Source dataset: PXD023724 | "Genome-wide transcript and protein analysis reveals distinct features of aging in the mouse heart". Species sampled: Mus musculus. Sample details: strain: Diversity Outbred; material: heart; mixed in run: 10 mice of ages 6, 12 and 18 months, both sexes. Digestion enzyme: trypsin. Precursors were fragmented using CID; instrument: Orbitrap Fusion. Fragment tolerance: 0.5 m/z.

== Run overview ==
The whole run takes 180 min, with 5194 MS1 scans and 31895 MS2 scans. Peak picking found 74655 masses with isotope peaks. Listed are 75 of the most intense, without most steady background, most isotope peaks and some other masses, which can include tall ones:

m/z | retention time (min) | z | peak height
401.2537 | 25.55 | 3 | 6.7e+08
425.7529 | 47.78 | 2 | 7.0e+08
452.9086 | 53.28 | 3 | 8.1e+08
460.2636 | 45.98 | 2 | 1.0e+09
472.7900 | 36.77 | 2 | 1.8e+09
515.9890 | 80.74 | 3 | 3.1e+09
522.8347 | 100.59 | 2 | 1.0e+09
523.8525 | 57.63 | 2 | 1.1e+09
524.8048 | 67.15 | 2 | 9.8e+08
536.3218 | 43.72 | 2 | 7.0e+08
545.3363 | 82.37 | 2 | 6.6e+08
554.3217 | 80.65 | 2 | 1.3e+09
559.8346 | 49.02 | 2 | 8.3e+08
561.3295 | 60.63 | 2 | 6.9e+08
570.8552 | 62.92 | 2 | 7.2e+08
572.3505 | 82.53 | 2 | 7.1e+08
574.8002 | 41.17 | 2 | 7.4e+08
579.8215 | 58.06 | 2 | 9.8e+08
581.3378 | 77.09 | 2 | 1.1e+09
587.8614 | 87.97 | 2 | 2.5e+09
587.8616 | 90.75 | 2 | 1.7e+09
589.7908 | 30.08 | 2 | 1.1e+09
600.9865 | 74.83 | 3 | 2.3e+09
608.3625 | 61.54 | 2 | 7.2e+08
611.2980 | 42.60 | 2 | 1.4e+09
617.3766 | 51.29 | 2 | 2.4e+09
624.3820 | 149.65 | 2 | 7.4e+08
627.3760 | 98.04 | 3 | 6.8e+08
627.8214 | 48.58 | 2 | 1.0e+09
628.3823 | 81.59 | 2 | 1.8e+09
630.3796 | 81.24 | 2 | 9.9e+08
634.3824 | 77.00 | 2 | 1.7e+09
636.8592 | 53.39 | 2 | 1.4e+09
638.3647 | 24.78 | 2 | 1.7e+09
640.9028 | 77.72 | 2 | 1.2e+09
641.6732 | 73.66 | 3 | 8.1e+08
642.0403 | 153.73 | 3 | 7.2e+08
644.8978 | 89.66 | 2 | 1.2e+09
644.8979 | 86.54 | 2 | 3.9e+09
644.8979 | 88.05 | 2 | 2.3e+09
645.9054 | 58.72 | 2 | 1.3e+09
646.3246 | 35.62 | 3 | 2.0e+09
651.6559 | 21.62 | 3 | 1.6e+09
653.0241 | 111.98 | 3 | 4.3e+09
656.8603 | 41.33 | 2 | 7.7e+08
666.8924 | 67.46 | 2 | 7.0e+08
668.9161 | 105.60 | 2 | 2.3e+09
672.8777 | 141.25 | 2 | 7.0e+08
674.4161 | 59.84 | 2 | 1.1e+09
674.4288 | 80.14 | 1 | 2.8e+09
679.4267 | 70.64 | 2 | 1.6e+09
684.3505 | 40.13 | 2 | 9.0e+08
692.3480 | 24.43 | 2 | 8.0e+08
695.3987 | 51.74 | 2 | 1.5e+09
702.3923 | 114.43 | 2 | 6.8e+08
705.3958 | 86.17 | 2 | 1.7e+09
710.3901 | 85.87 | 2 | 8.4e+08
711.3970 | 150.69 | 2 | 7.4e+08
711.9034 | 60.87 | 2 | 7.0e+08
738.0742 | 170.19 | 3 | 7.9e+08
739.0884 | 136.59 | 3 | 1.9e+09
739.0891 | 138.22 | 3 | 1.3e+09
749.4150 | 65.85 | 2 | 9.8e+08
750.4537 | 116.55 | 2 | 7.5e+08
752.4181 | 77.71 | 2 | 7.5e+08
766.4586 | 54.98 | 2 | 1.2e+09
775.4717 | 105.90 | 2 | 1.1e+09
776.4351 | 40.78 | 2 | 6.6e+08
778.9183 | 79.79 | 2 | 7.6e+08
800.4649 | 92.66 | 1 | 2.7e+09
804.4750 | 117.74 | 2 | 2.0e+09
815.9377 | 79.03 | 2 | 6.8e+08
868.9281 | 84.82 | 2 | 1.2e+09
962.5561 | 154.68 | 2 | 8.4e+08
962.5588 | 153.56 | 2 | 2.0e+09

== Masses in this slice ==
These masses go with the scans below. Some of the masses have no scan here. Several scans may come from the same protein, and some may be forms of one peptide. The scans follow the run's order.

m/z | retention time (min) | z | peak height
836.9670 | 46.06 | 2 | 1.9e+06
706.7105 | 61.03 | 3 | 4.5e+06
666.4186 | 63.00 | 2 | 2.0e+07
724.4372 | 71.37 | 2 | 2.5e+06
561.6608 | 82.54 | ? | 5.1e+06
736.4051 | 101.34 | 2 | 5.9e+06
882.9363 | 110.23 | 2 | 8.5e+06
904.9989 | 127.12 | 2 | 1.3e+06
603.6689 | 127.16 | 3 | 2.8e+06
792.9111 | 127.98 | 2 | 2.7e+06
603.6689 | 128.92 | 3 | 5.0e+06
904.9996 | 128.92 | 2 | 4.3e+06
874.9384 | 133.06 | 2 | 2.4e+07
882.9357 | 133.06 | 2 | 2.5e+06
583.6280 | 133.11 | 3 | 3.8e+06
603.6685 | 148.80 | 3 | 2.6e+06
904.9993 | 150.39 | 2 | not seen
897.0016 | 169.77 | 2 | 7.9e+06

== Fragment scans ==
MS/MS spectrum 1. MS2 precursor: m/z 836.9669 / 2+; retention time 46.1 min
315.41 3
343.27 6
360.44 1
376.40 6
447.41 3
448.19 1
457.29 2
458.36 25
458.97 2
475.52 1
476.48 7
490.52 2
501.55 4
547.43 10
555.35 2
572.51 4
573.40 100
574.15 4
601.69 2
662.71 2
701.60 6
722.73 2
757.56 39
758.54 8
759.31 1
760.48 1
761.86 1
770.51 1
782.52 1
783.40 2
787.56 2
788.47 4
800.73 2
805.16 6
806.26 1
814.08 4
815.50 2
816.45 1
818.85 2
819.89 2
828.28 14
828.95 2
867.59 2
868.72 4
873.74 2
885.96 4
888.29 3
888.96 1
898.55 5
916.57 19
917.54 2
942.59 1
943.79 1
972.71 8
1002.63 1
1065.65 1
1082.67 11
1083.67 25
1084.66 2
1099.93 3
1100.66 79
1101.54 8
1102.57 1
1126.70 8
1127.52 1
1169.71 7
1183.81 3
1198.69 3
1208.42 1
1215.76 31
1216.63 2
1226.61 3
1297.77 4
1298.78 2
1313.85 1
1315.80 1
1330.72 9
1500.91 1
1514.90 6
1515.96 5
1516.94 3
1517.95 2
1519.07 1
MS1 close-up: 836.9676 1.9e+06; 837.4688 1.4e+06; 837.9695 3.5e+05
Peaks accounted for: 376.40 = y1 +K[+229.1629] | 490.52 = y2 +N | 547.43 = y3 +G | 757.56 = y5 +PL | 972.71 = y7 +SQ | 1100.66 = y8 +Q | 1215.76 = y9 +N[+0.9840] | 1330.72 = y10 +D | 343.27 = b1 +[+229.1629]-I | 458.36 = b2 +D | 573.40 = b3 +N[+0.9840] | 701.60 = b4 +Q | 788.47 = b5 +S | 916.57 = b6 +Q | 1126.70 = b8 +PL | 1183.81 = b9 +G | 1297.77 = b10 +N | 868.72 = y6-NH3 | 1082.67 = y8-H2O | 1083.67 = y8-NH3 | 1198.69 = y9-NH3 | 898.55 = b6-H2O | 315.41 = a1 | 828.28 = precursor-H2O(2+) | 758.54 = y5 isotope | 917.54 = b6 isotope | 1084.66 = y8-NH3 isotope | 1101.54 = y8 isotope | 1127.52 = b8 isotope | 1216.63 = y9 isotope | 1298.78 = b10 isotope
Candidates: {"[+229.1629]-IDN[+0.9840]QSQPLGNK[+229.1629]": "65%", "[+229.1629]-IDNQ[+0.9840]SQPLGNK[+229.1629]": "35%"}
The doubt is over which residue is modified.
Protein: Tropomodulin-1 (Tmod1, P49813)

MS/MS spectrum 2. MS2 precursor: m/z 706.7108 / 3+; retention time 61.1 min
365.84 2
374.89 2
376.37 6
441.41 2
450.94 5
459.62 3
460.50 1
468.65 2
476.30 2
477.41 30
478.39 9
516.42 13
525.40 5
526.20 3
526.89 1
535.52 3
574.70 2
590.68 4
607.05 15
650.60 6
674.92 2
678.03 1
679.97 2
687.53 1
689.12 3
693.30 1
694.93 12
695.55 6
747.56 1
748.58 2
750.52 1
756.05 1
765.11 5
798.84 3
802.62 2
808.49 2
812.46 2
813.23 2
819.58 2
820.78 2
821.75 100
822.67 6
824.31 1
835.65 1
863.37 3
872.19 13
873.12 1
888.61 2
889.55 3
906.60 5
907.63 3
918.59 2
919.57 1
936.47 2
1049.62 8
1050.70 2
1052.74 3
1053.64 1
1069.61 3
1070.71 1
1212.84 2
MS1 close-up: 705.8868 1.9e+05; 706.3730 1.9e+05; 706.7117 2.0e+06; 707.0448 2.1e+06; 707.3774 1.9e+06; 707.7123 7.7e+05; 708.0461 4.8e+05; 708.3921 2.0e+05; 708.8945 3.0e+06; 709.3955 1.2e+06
Peaks accounted for: 376.37 = y1 +K[+229.1629] | 477.41 = y2 +T | 819.58 = y5 +N[+0.9840]NI | 906.60 = y6 +S | 1069.61 = y7 +Y | 535.52 = y7(2+) | 1049.62 = b8 | 525.40 = b8(2+) | 607.05 = b9(2+) +Y | 650.60 = b10(2+) +S | 765.11 = b12(2+) +N[+0.9840]N | 821.75 = b13(2+) +I | 872.19 = b14(2+) +T | 888.61 = y6-H2O | 889.55 = y6-NH3 | 516.42 = b8-H2O(2+) | 478.39 = y2 isotope | 907.63 = y6 isotope | 1050.70 = b8 isotope | 1070.71 = y7 isotope
Candidates: {"[+229.1629]-M[+15.9949]ATQASTLYSN[+0.9840]NITK[+229.1629]": "55%", "[+229.1629]-M[+15.9949]ATQASTLYSNN[+0.9840]ITK[+229.1629]": "40%"}
The doubt is over which residue is modified.
Protein: NAD(P) transhydrogenase, mitochondrial (Nnt, Q61941)

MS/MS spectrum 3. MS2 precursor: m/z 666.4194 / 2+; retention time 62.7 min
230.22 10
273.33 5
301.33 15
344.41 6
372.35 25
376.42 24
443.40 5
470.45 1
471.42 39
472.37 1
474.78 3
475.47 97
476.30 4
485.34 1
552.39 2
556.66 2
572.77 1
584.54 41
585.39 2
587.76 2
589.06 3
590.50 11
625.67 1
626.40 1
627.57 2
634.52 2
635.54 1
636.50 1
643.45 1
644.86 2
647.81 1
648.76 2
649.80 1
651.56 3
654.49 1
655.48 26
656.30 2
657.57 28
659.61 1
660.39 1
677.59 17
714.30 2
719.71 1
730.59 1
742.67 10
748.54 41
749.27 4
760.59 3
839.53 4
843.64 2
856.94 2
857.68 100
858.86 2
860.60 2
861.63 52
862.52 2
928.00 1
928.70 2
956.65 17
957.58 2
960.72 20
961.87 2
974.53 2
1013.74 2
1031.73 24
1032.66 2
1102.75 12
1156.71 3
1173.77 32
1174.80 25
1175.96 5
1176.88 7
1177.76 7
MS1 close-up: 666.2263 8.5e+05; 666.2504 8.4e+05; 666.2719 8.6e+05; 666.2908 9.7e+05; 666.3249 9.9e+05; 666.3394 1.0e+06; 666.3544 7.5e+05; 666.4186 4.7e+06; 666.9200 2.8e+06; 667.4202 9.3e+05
Peaks accounted for: 376.42 = y1 +K[+229.1629] | 475.47 = y2 +V | 590.50 = y3 +D | 677.59 = y4 +S | 748.54 = y5 +A | 861.63 = y6 +L | 960.72 = y7 +V | 1031.73 = y8 +A | 301.33 = b1 +[+229.1629]-A | 372.35 = b2 +A | 471.42 = b3 +V | 584.54 = b4 +L | 655.48 = b5 +A | 742.67 = b6 +S | 857.68 = b7 +D | 956.65 = b8 +V | 839.53 = b7-H2O | 273.33 = a1 | 344.41 = a2 | 443.40 = a3 | 657.57 = precursor-H2O(2+) | 472.37 = b3 isotope | 476.30 = y2 isotope | 585.39 = b4 isotope | 656.30 = b5 isotope | 858.86 = b7 isotope | 862.52 = y6 isotope | 957.58 = b8 isotope | 961.87 = y7 isotope | 1032.66 = y8 isotope
Candidates: {"[+229.1629]-AAVLASDVK[+229.1629]": "99%"}
Protein: Nebulette (Nebl, B7ZCI2)

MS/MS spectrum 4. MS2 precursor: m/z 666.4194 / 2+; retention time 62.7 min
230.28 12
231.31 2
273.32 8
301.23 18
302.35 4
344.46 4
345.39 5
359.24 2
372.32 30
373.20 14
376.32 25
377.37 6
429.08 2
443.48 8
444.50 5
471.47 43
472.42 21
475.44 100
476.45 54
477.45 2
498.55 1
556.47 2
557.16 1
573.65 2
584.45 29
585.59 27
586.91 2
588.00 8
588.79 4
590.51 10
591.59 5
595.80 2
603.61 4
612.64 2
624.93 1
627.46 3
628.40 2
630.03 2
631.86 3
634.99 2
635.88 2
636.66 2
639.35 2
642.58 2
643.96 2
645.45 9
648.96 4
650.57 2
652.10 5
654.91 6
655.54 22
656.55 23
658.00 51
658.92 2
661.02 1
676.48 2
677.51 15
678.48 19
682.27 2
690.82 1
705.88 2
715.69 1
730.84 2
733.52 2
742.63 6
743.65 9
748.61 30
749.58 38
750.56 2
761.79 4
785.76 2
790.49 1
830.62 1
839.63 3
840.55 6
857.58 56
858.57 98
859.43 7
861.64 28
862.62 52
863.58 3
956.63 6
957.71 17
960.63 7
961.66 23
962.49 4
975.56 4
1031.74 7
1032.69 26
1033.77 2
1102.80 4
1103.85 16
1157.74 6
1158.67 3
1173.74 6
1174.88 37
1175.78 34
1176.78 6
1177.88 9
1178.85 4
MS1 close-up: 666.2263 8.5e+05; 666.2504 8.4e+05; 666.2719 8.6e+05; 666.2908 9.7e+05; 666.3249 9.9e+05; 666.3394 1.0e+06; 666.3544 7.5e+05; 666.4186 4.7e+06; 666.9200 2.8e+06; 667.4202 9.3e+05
The same precursor as scan 3 and at about the same time. Recurring here: that scan's y1, y2, y3, y4, y5, y6, y7 and y8.
Peaks accounted for: 376.32 = y1 +K[+229.1629] | 475.44 = y2 +V | 590.51 = y3 +D | 677.51 = y4 +S | 748.61 = y5 +A | 861.64 = y6 +L | 960.63 = y7 +V | 1031.74 = y8 +A | 301.23 = b1 +[+229.1629]-A | 372.32 = b2 +A | 471.47 = b3 +V | 584.45 = b4 +L | 655.54 = b5 +A | 742.63 = b6 +S | 857.58 = b7 +D | 956.63 = b8 +V | 839.63 = b7-H2O | 273.32 = a1 | 344.46 = a2 | 443.48 = a3 | 556.47 = a4 | 377.37 = y1 isotope | 591.59 = y3 isotope
Candidates: {"[+229.1629]-AAVLASDVK[+229.1629]": "99%"}
Protein: Nebulette (Nebl, B7ZCI2)

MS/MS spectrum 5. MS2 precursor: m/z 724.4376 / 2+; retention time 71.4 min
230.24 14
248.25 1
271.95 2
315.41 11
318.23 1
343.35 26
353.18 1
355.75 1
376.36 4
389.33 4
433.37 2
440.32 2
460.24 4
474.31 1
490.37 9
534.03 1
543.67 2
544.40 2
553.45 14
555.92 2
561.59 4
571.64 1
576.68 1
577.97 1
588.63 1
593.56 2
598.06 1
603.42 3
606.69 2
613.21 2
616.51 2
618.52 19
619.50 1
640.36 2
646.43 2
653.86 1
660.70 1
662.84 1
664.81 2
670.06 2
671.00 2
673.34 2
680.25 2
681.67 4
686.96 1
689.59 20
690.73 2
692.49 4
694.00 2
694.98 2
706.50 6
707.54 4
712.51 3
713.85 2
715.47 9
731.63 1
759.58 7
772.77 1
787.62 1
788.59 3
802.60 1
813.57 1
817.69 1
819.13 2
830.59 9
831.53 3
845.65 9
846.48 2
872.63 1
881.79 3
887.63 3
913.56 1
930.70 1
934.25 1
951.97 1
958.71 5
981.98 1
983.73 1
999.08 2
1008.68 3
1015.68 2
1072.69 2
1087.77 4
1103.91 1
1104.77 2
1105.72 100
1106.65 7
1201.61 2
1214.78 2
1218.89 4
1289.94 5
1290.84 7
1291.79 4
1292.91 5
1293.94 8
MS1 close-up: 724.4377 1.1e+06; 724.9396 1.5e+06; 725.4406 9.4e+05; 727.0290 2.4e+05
Peaks accounted for: 376.36 = y1 +K[+229.1629] | 433.37 = y2 +G | 490.37 = y3 +G | 561.59 = y4 +A | 618.52 = y5 +G | 689.59 = y6 +A | 788.59 = y7 +V | 845.65 = y8 +G | 1008.68 = y9 +Y | 1105.72 = y10 +P | 553.45 = y10(2+) | 343.35 = b1 +[+229.1629]-L | 440.32 = b2 +P | 603.42 = b3 +Y | 759.58 = b5 +GV | 830.59 = b6 +A | 887.63 = b7 +G | 958.71 = b8 +A | 1072.69 = b10 +GG | 1087.77 = y10-H2O | 315.41 = a1 | 715.47 = precursor-H2O(2+) | 619.50 = y5 isotope | 690.73 = y6 isotope | 831.53 = b6 isotope | 846.48 = y8 isotope | 1106.65 = y10 isotope
Candidates: {"[+229.1629]-LPYGVAGAGGK[+229.1629]": "99%"}
Protein: Elastin (Eln, P54320)

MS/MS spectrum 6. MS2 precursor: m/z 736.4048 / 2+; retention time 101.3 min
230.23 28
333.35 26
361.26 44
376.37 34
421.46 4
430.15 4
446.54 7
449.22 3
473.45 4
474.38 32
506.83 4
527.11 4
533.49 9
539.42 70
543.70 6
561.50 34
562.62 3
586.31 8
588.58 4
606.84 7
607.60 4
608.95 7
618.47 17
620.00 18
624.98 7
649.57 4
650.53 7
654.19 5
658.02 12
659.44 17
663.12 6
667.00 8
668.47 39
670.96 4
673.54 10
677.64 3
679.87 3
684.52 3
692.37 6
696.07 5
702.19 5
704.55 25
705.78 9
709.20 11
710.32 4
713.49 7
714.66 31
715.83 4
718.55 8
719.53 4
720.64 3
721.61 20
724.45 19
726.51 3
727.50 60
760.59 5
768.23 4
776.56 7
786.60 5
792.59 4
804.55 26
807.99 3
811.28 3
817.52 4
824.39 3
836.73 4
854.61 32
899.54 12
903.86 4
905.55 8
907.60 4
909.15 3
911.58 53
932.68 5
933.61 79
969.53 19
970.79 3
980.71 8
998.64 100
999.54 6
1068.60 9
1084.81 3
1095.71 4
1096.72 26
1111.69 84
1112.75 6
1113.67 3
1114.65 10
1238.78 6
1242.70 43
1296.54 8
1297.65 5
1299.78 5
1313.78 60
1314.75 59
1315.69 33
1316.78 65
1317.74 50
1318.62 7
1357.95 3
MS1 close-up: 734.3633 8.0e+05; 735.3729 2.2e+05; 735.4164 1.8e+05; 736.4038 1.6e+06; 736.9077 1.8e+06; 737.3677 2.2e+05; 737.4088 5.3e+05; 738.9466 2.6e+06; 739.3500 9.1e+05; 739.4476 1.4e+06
Peaks accounted for: 376.37 = y1 +K[+229.1629] | 539.42 = y2 +Y | 668.47 = y3 +E | 854.61 = y4 +W | 911.58 = y5 +G | 998.64 = y6 +S | 1111.69 = y7 +L | 361.26 = b1 +[+229.1629]-M | 474.38 = b2 +L | 561.50 = b3 +S | 618.47 = b4 +G | 804.55 = b5 +W | 933.61 = b6 +E | 1096.72 = b7 +Y | 650.53 = y3-H2O | 786.60 = b5-H2O | 333.35 = a1 | 533.49 = a3 | 776.56 = a5 | 905.55 = a6 | 1068.60 = a7 | 727.50 = precursor-H2O(2+) | 562.62 = b3 isotope | 999.54 = y6 isotope | 1112.75 = y7 isotope
Candidates: {"[+229.1629]-MLSGWEYK[+229.1629]": "99%"}
Protein: Nebulette (Nebl, B7ZCI2)

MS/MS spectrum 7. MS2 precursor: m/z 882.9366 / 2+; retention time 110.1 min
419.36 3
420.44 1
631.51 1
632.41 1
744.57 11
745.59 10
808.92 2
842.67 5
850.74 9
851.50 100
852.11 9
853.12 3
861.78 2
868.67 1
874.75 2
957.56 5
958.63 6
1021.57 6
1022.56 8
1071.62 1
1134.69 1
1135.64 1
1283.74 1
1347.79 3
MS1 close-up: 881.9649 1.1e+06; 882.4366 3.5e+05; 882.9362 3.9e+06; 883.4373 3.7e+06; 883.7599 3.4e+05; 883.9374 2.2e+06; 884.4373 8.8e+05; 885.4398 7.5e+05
Peaks accounted for: 419.36 = y3 +MLR | 631.51 = y5 +PD | 744.57 = y6 +I | 1347.79 = y11 | 1021.57 = b7 | 1134.69 = b8 +I | 842.67 = y7-NH3
Candidates: {"[+229.1629]-GMQVNM[+15.9949]DIPDMLR": "75%", "[+229.1629]-GM[+15.9949]QVNMDIPDMLR": "15%"}
The doubt is over which residue is modified.
Protein: Nebulette (Nebl, B7ZCI2)

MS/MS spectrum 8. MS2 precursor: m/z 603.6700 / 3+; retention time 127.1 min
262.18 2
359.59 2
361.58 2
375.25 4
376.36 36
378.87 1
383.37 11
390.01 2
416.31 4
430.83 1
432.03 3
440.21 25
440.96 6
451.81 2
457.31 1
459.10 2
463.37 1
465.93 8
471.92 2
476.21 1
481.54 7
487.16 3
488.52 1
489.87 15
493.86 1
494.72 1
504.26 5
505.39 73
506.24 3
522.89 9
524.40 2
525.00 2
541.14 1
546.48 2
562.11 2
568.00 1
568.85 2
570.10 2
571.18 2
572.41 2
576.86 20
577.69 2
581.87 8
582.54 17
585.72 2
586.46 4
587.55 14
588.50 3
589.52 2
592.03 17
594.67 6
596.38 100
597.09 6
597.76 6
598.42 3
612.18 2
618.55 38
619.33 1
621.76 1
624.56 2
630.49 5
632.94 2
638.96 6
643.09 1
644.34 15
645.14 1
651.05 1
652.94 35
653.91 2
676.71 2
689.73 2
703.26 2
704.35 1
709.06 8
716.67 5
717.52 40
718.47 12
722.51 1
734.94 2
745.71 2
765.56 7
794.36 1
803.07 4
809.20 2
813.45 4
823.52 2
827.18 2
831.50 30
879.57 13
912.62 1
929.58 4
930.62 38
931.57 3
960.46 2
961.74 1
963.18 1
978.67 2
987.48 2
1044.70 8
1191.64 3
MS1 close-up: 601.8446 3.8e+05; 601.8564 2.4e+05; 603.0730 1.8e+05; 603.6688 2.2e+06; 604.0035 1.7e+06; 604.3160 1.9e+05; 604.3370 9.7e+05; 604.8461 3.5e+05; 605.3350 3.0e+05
Peaks accounted for: 376.36 = y1 +K[+229.1629] | 505.39 = y2 +E | 618.55 = y3 +L | 765.56 = y4 +M[+15.9949] | 383.37 = y4(2+) | 879.57 = y5 +N | 440.21 = y5(2+) | 489.87 = y6(2+) +V | 546.48 = y7(2+) +I | 831.50 = b5 | 416.31 = b5(2+) | 930.62 = b6 +V | 465.93 = b6(2+) | 1044.70 = b7 +N | 522.89 = b7(2+) | 1191.64 = b8 +M[+15.9949] | 596.38 = b8(2+) | 652.94 = b9(2+) +L | 717.52 = b10(2+) +E | 587.55 = b8-H2O(2+) | 506.24 = y2 isotope | 931.57 = b6 isotope
Candidates: {"[+229.1629]-VEMEIVNM[+15.9949]LEK[+229.1629]": "99%"}
Protein: Tropomodulin-1 (Tmod1, P49813)

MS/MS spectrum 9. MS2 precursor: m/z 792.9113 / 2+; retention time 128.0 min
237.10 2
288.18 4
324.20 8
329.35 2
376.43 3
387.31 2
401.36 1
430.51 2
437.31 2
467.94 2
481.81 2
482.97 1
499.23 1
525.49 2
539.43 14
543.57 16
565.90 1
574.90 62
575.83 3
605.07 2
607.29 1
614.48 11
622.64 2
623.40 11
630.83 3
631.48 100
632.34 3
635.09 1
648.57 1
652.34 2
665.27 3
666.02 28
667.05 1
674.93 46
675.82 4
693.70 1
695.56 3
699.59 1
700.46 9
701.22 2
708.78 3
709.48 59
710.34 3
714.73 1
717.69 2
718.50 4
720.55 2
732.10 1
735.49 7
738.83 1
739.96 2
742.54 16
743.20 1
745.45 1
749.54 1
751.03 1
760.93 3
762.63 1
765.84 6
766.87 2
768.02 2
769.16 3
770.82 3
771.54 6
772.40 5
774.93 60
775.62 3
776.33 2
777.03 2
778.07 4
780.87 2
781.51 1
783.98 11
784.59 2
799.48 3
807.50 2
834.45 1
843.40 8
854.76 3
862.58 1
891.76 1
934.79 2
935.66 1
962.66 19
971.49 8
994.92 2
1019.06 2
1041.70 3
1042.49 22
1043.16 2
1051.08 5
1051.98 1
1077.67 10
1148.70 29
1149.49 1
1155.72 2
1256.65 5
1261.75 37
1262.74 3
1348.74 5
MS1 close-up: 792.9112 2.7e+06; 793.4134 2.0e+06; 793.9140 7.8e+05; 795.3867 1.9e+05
Peaks accounted for: 324.20 = y3 +SSM | 623.40 = y6 +DAL | 843.40 = y8 +GY | 971.49 = y9 +Q | 1042.49 = y10 +A | 1256.65 = y12 +TI | 543.57 = b3 +[+229.1629]-VTI | 614.48 = b4 +A | 742.54 = b5 +Q | 799.48 = b6 +G | 962.66 = b7 +Y | 1077.67 = b8 +D | 1148.70 = b9 +A | 1261.75 = b10 +L | 1348.74 = b11 +S | 771.54 = a6 | 783.98 = precursor-H2O(2+) | 1262.74 = b10 isotope
Candidates: {"[+229.1629]-VTIAQGYDALSSM": "99%"}
Protein: NAD(P) transhydrogenase, mitochondrial (Nnt, Q61941)

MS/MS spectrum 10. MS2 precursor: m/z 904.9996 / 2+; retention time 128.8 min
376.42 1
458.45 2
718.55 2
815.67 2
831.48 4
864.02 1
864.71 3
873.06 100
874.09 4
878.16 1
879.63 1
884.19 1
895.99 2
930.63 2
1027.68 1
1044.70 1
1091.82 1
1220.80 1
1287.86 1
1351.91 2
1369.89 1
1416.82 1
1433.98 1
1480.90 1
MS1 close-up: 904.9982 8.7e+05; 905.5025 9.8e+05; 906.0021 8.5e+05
Same neutral mass as scan 8, in a different charge state, but 2 min later. Shared peaks include scan 8's b5, b6, b7 and y1.
Peaks accounted for: 376.42 = y1 +K[+229.1629] | 458.45 = b2 +[+229.1629]-VE | 831.48 = b5 +MEI | 930.63 = b6 +V | 1044.70 = b7 +N | 1027.68 = b7-NH3 | 1416.82 = b10-NH3
Candidates: {"[+229.1629]-VEMEIVNM[+15.9949]LEK[+229.1629]": "90%"}
Protein: Tropomodulin-1 (Tmod1, P49813)

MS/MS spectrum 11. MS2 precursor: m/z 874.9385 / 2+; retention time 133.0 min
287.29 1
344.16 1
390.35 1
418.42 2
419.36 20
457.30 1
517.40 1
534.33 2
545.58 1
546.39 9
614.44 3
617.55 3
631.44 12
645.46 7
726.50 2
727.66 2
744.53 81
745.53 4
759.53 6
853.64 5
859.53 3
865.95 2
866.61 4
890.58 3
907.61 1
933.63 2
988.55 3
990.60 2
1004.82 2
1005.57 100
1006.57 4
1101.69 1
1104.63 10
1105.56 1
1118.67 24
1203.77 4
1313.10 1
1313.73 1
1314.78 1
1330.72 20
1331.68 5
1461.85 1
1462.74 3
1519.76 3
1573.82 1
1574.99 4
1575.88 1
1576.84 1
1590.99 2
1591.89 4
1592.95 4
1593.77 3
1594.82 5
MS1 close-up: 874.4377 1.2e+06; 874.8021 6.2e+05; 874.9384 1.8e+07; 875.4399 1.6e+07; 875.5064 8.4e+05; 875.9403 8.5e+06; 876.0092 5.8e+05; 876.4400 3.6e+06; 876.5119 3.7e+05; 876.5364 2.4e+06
Peaks accounted for: 419.36 = y3 +MLR | 534.33 = y4 +D | 631.44 = y5 +P | 744.53 = y6 +I | 859.53 = y7 +D | 990.60 = y8 +M | 1104.63 = y9 +N | 1203.77 = y10 +V | 1462.74 = y12 +MQ | 287.29 = b1 +[+229.1629]-G | 418.42 = b2 +M | 546.39 = b3 +Q | 645.46 = b4 +V | 759.53 = b5 +N | 890.58 = b6 +M | 1005.57 = b7 +D | 1118.67 = b8 +I | 1330.72 = b10 +PD | 1461.85 = b11 +M | 1574.99 = b12 +L | 614.44 = y5-NH3 | 726.50 = y6-H2O | 988.55 = b7-NH3 | 390.35 = a2 | 617.55 = a4 | 865.95 = precursor-H2O(2+) | 745.53 = y6 isotope | 1006.57 = b7 isotope | 1105.56 = y9 isotope | 1575.88 = b12 isotope
Candidates: {"[+229.1629]-GMQVNMDIPDMLR": "99%"}
Protein: Nebulette (Nebl, B7ZCI2)

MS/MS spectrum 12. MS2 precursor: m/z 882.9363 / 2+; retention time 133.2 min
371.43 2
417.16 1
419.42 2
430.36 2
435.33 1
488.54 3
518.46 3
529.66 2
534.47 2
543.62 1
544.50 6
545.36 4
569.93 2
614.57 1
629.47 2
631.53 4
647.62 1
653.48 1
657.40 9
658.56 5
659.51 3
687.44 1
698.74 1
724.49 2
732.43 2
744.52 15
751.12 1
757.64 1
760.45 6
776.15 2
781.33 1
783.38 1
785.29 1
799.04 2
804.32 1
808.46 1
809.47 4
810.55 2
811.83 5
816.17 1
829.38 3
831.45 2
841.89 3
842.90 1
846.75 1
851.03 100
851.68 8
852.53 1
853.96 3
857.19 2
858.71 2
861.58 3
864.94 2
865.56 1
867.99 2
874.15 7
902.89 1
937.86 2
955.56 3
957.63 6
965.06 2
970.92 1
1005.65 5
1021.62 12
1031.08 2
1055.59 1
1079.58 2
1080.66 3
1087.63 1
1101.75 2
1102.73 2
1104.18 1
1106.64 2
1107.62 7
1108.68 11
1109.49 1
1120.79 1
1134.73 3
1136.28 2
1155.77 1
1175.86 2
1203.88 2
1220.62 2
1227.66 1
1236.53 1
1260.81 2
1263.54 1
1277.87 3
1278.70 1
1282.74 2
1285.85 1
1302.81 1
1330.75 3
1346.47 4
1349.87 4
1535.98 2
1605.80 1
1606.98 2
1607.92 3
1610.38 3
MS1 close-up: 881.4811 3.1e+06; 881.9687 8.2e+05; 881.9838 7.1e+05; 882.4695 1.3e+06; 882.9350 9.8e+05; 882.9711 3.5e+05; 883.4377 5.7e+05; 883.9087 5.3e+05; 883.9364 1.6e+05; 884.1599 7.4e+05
Against scan 11, this peptide measures about 16.00 Da heavier. Shared peaks include that scan's y3, y5 and y6. Moved by the same mass: scan 11's b7 to 1021.62, b8 to 1134.73.
Peaks accounted for: 419.42 = y3 +MLR | 631.53 = y5 +PD | 744.52 = y6 +I | 430.36 = y7(2+) +D | 1021.62 = b7 | 1134.73 = b8 +I | 657.40 = y11-H2O(2+) | 1106.64 = a8 | 874.15 = precursor-H2O(2+)
Candidates: {"[+229.1629]-GM[+15.9949]QVNMDIPDMLR": "65%", "[+229.1629]-GMQVNM[+15.9949]DIPDMLR": "30%"}
The doubt is over which residue is modified.
Protein: Nebulette (Nebl, B7ZCI2)

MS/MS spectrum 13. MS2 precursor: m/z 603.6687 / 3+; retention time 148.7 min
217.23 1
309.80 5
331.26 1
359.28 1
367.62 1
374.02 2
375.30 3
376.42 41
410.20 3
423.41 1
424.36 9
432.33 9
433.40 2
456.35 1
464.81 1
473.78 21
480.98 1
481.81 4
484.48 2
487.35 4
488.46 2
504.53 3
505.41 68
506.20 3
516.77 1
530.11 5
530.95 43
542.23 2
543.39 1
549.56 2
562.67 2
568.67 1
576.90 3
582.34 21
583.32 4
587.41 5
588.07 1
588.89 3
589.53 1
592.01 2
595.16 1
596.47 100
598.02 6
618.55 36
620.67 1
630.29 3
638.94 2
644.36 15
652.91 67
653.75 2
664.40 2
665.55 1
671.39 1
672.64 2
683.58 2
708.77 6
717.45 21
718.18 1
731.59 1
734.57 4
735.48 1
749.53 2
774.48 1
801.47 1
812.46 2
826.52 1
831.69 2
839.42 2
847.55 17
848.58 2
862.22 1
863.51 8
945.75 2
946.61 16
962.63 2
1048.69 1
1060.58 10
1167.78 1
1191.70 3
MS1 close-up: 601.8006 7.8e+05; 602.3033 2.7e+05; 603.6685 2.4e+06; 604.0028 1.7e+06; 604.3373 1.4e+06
Same precursor as scan 8, but 22 min later. A modification may sit on another residue here, which would move the fragments between the two sites. Shared peaks include scan 8's b8, b8(2+), b9(2+), b10(2+), y1, y2 and y3.
Peaks accounted for: 376.42 = y1 +K[+229.1629] | 505.41 = y2 +E | 618.55 = y3 +L | 309.80 = y3(2+) | 749.53 = y4 +M | 375.30 = y4(2+) | 863.51 = y5 +N | 432.33 = y5(2+) | 962.63 = y6 +V | 481.81 = y6(2+) | 734.57 = b4 | 847.55 = b5 +I | 424.36 = b5(2+) | 946.61 = b6 +V | 473.78 = b6(2+) | 1060.58 = b7 +N | 530.95 = b7(2+) | 1191.70 = b8 +M | 596.47 = b8(2+) | 652.91 = b9(2+) +L | 717.45 = b10(2+) +E | 487.35 = y2-H2O | 598.02 = precursor-H2O(3+) | 488.46 = y2-H2O isotope | 735.48 = b4 isotope | 848.58 = b5 isotope
Candidates: {"[+229.1629]-VEM[+15.9949]EIVNMLEK[+229.1629]": "99%"}
Protein: Tropomodulin-1 (Tmod1, P49813)

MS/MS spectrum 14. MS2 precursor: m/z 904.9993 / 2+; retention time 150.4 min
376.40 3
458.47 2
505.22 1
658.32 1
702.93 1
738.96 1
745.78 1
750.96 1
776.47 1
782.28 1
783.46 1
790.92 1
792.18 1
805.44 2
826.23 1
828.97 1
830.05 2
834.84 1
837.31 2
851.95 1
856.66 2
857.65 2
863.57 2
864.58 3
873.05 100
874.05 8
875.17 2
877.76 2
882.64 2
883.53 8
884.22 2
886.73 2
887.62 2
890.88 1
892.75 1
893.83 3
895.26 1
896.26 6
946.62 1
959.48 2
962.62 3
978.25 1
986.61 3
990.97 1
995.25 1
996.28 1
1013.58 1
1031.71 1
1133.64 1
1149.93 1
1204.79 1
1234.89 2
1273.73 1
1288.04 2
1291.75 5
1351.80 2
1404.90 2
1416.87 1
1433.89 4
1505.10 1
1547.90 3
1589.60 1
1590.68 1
Peaks accounted for: 376.40 = y1 +K[+229.1629] | 962.62 = y6 | 1351.80 = y9 +M[+15.9949]EI | 458.47 = b2 +[+229.1629]-VE | 1433.89 = b10 | 896.26 = precursor-H2O(2+)
Candidates: {"[+229.1629]-VEM[+15.9949]EIVNMLEK[+229.1629]": "90%"}
Protein: Tropomodulin-1 (Tmod1, P49813)

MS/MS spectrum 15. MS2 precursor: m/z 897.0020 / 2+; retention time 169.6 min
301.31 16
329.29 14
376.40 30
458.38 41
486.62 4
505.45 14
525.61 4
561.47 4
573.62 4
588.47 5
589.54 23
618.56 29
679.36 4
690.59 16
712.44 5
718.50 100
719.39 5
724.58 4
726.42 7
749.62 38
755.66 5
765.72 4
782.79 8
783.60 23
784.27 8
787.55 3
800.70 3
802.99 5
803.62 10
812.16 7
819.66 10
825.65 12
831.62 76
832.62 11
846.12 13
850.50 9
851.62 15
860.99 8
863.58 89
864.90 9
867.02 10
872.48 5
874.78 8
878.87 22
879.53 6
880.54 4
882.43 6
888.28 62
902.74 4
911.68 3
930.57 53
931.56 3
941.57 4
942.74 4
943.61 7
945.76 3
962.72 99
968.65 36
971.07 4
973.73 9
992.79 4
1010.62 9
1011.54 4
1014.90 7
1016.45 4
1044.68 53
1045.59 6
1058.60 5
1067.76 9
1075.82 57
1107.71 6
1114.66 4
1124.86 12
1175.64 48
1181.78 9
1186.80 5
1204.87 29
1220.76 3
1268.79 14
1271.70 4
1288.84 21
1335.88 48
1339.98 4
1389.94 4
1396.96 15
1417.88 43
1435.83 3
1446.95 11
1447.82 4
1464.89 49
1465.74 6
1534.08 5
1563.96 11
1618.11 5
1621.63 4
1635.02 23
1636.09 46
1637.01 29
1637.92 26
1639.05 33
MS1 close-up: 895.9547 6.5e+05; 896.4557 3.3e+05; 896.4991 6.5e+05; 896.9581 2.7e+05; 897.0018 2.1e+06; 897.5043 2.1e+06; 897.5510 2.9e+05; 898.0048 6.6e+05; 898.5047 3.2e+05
Against scan 14, this peptide measures about 15.99 Da lighter. Shared peaks include scan 14's b2, y1 and y6. Shifted by that mass: scan 14's b10 to 1417.88, y9 to 1335.88.
Peaks accounted for: 376.40 = y1 +K[+229.1629] | 505.45 = y2 +E | 618.56 = y3 +L | 749.62 = y4 +M | 863.58 = y5 +N | 962.72 = y6 +V | 1075.82 = y7 +I | 1204.87 = y8 +E | 1335.88 = y9 +M | 1464.89 = y10 +E | 329.29 = b1 +[+229.1629]-V | 458.38 = b2 +E | 589.54 = b3 +M | 718.50 = b4 +E | 831.62 = b5 +I | 930.57 = b6 +V | 1044.68 = b7 +N | 1175.64 = b8 +M | 1288.84 = b9 +L | 1417.88 = b10 +E | 945.76 = y6-NH3 | 1186.80 = y8-H2O | 1446.95 = y10-H2O | 301.31 = a1 | 561.47 = a3 | 690.59 = a4 | 803.62 = a5 | 902.74 = a6 | 1389.94 = a10 | 888.28 = precursor-H2O(2+) | 719.39 = b4 isotope | 832.62 = b5 isotope | 931.56 = b6 isotope | 1045.59 = b7 isotope | 1465.74 = y10 isotope
Candidates: {"[+229.1629]-VEMEIVNMLEK[+229.1629]": "99%"}
Protein: Tropomodulin-1 (Tmod1, P49813)

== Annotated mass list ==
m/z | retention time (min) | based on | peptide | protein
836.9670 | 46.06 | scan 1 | [+229.1629]-IDN[+0.9840]QSQPLGNK[+229.1629] (site uncertain) | Tmod1
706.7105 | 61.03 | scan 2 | [+229.1629]-M[+15.9949]ATQASTLYSN[+0.9840]NITK[+229.1629] (site uncertain) | Nnt
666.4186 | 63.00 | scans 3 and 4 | [+229.1629]-AAVLASDVK[+229.1629] | Nebl
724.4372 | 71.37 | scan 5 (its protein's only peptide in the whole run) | [+229.1629]-LPYGVAGAGGK[+229.1629] | Eln (rests on one peptide)
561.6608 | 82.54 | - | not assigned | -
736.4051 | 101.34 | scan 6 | [+229.1629]-MLSGWEYK[+229.1629] | Nebl
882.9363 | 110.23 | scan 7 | [+229.1629]-GMQVNM[+15.9949]DIPDMLR (site uncertain) | Nebl
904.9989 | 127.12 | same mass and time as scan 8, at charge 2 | [+229.1629]-VEMEIVNM[+15.9949]LEK[+229.1629] | Tmod1
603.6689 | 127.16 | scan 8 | [+229.1629]-VEMEIVNM[+15.9949]LEK[+229.1629] | Tmod1
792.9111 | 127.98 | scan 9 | [+229.1629]-VTIAQGYDALSSM | Nnt
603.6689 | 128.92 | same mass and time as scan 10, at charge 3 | [+229.1629]-VEMEIVNM[+15.9949]LEK[+229.1629] | Tmod1
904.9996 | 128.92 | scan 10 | [+229.1629]-VEMEIVNM[+15.9949]LEK[+229.1629] | Tmod1
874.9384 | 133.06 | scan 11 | [+229.1629]-GMQVNMDIPDMLR | Nebl
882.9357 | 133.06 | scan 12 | [+229.1629]-GM[+15.9949]QVNMDIPDMLR (site uncertain) | Nebl
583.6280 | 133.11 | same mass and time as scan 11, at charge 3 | [+229.1629]-GMQVNMDIPDMLR | Nebl
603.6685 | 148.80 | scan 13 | [+229.1629]-VEM[+15.9949]EIVNMLEK[+229.1629] | Tmod1
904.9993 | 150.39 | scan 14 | [+229.1629]-VEM[+15.9949]EIVNMLEK[+229.1629] | Tmod1
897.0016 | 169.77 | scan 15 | [+229.1629]-VEMEIVNMLEK[+229.1629] | Tmod1

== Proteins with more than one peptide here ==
- Scans 1, 8, 10, 13, 14 and 15: 2 peptides of Tropomodulin-1 (Tmod1, P49813). These scans cover residues 287-308 of its 359 residues.
- Scans 2 and 9: 2 peptides of NAD(P) transhydrogenase, mitochondrial (Nnt, Q61941). These scans cover residues 183-195 and 380-394 of its 1086 residues.
- Scans 3, 4, 6, 7, 11 and 12: 3 peptides of Nebulette (Nebl, B7ZCI2). These scans cover residues 260-268, 298-305 and 535-547 of its 1014 residues.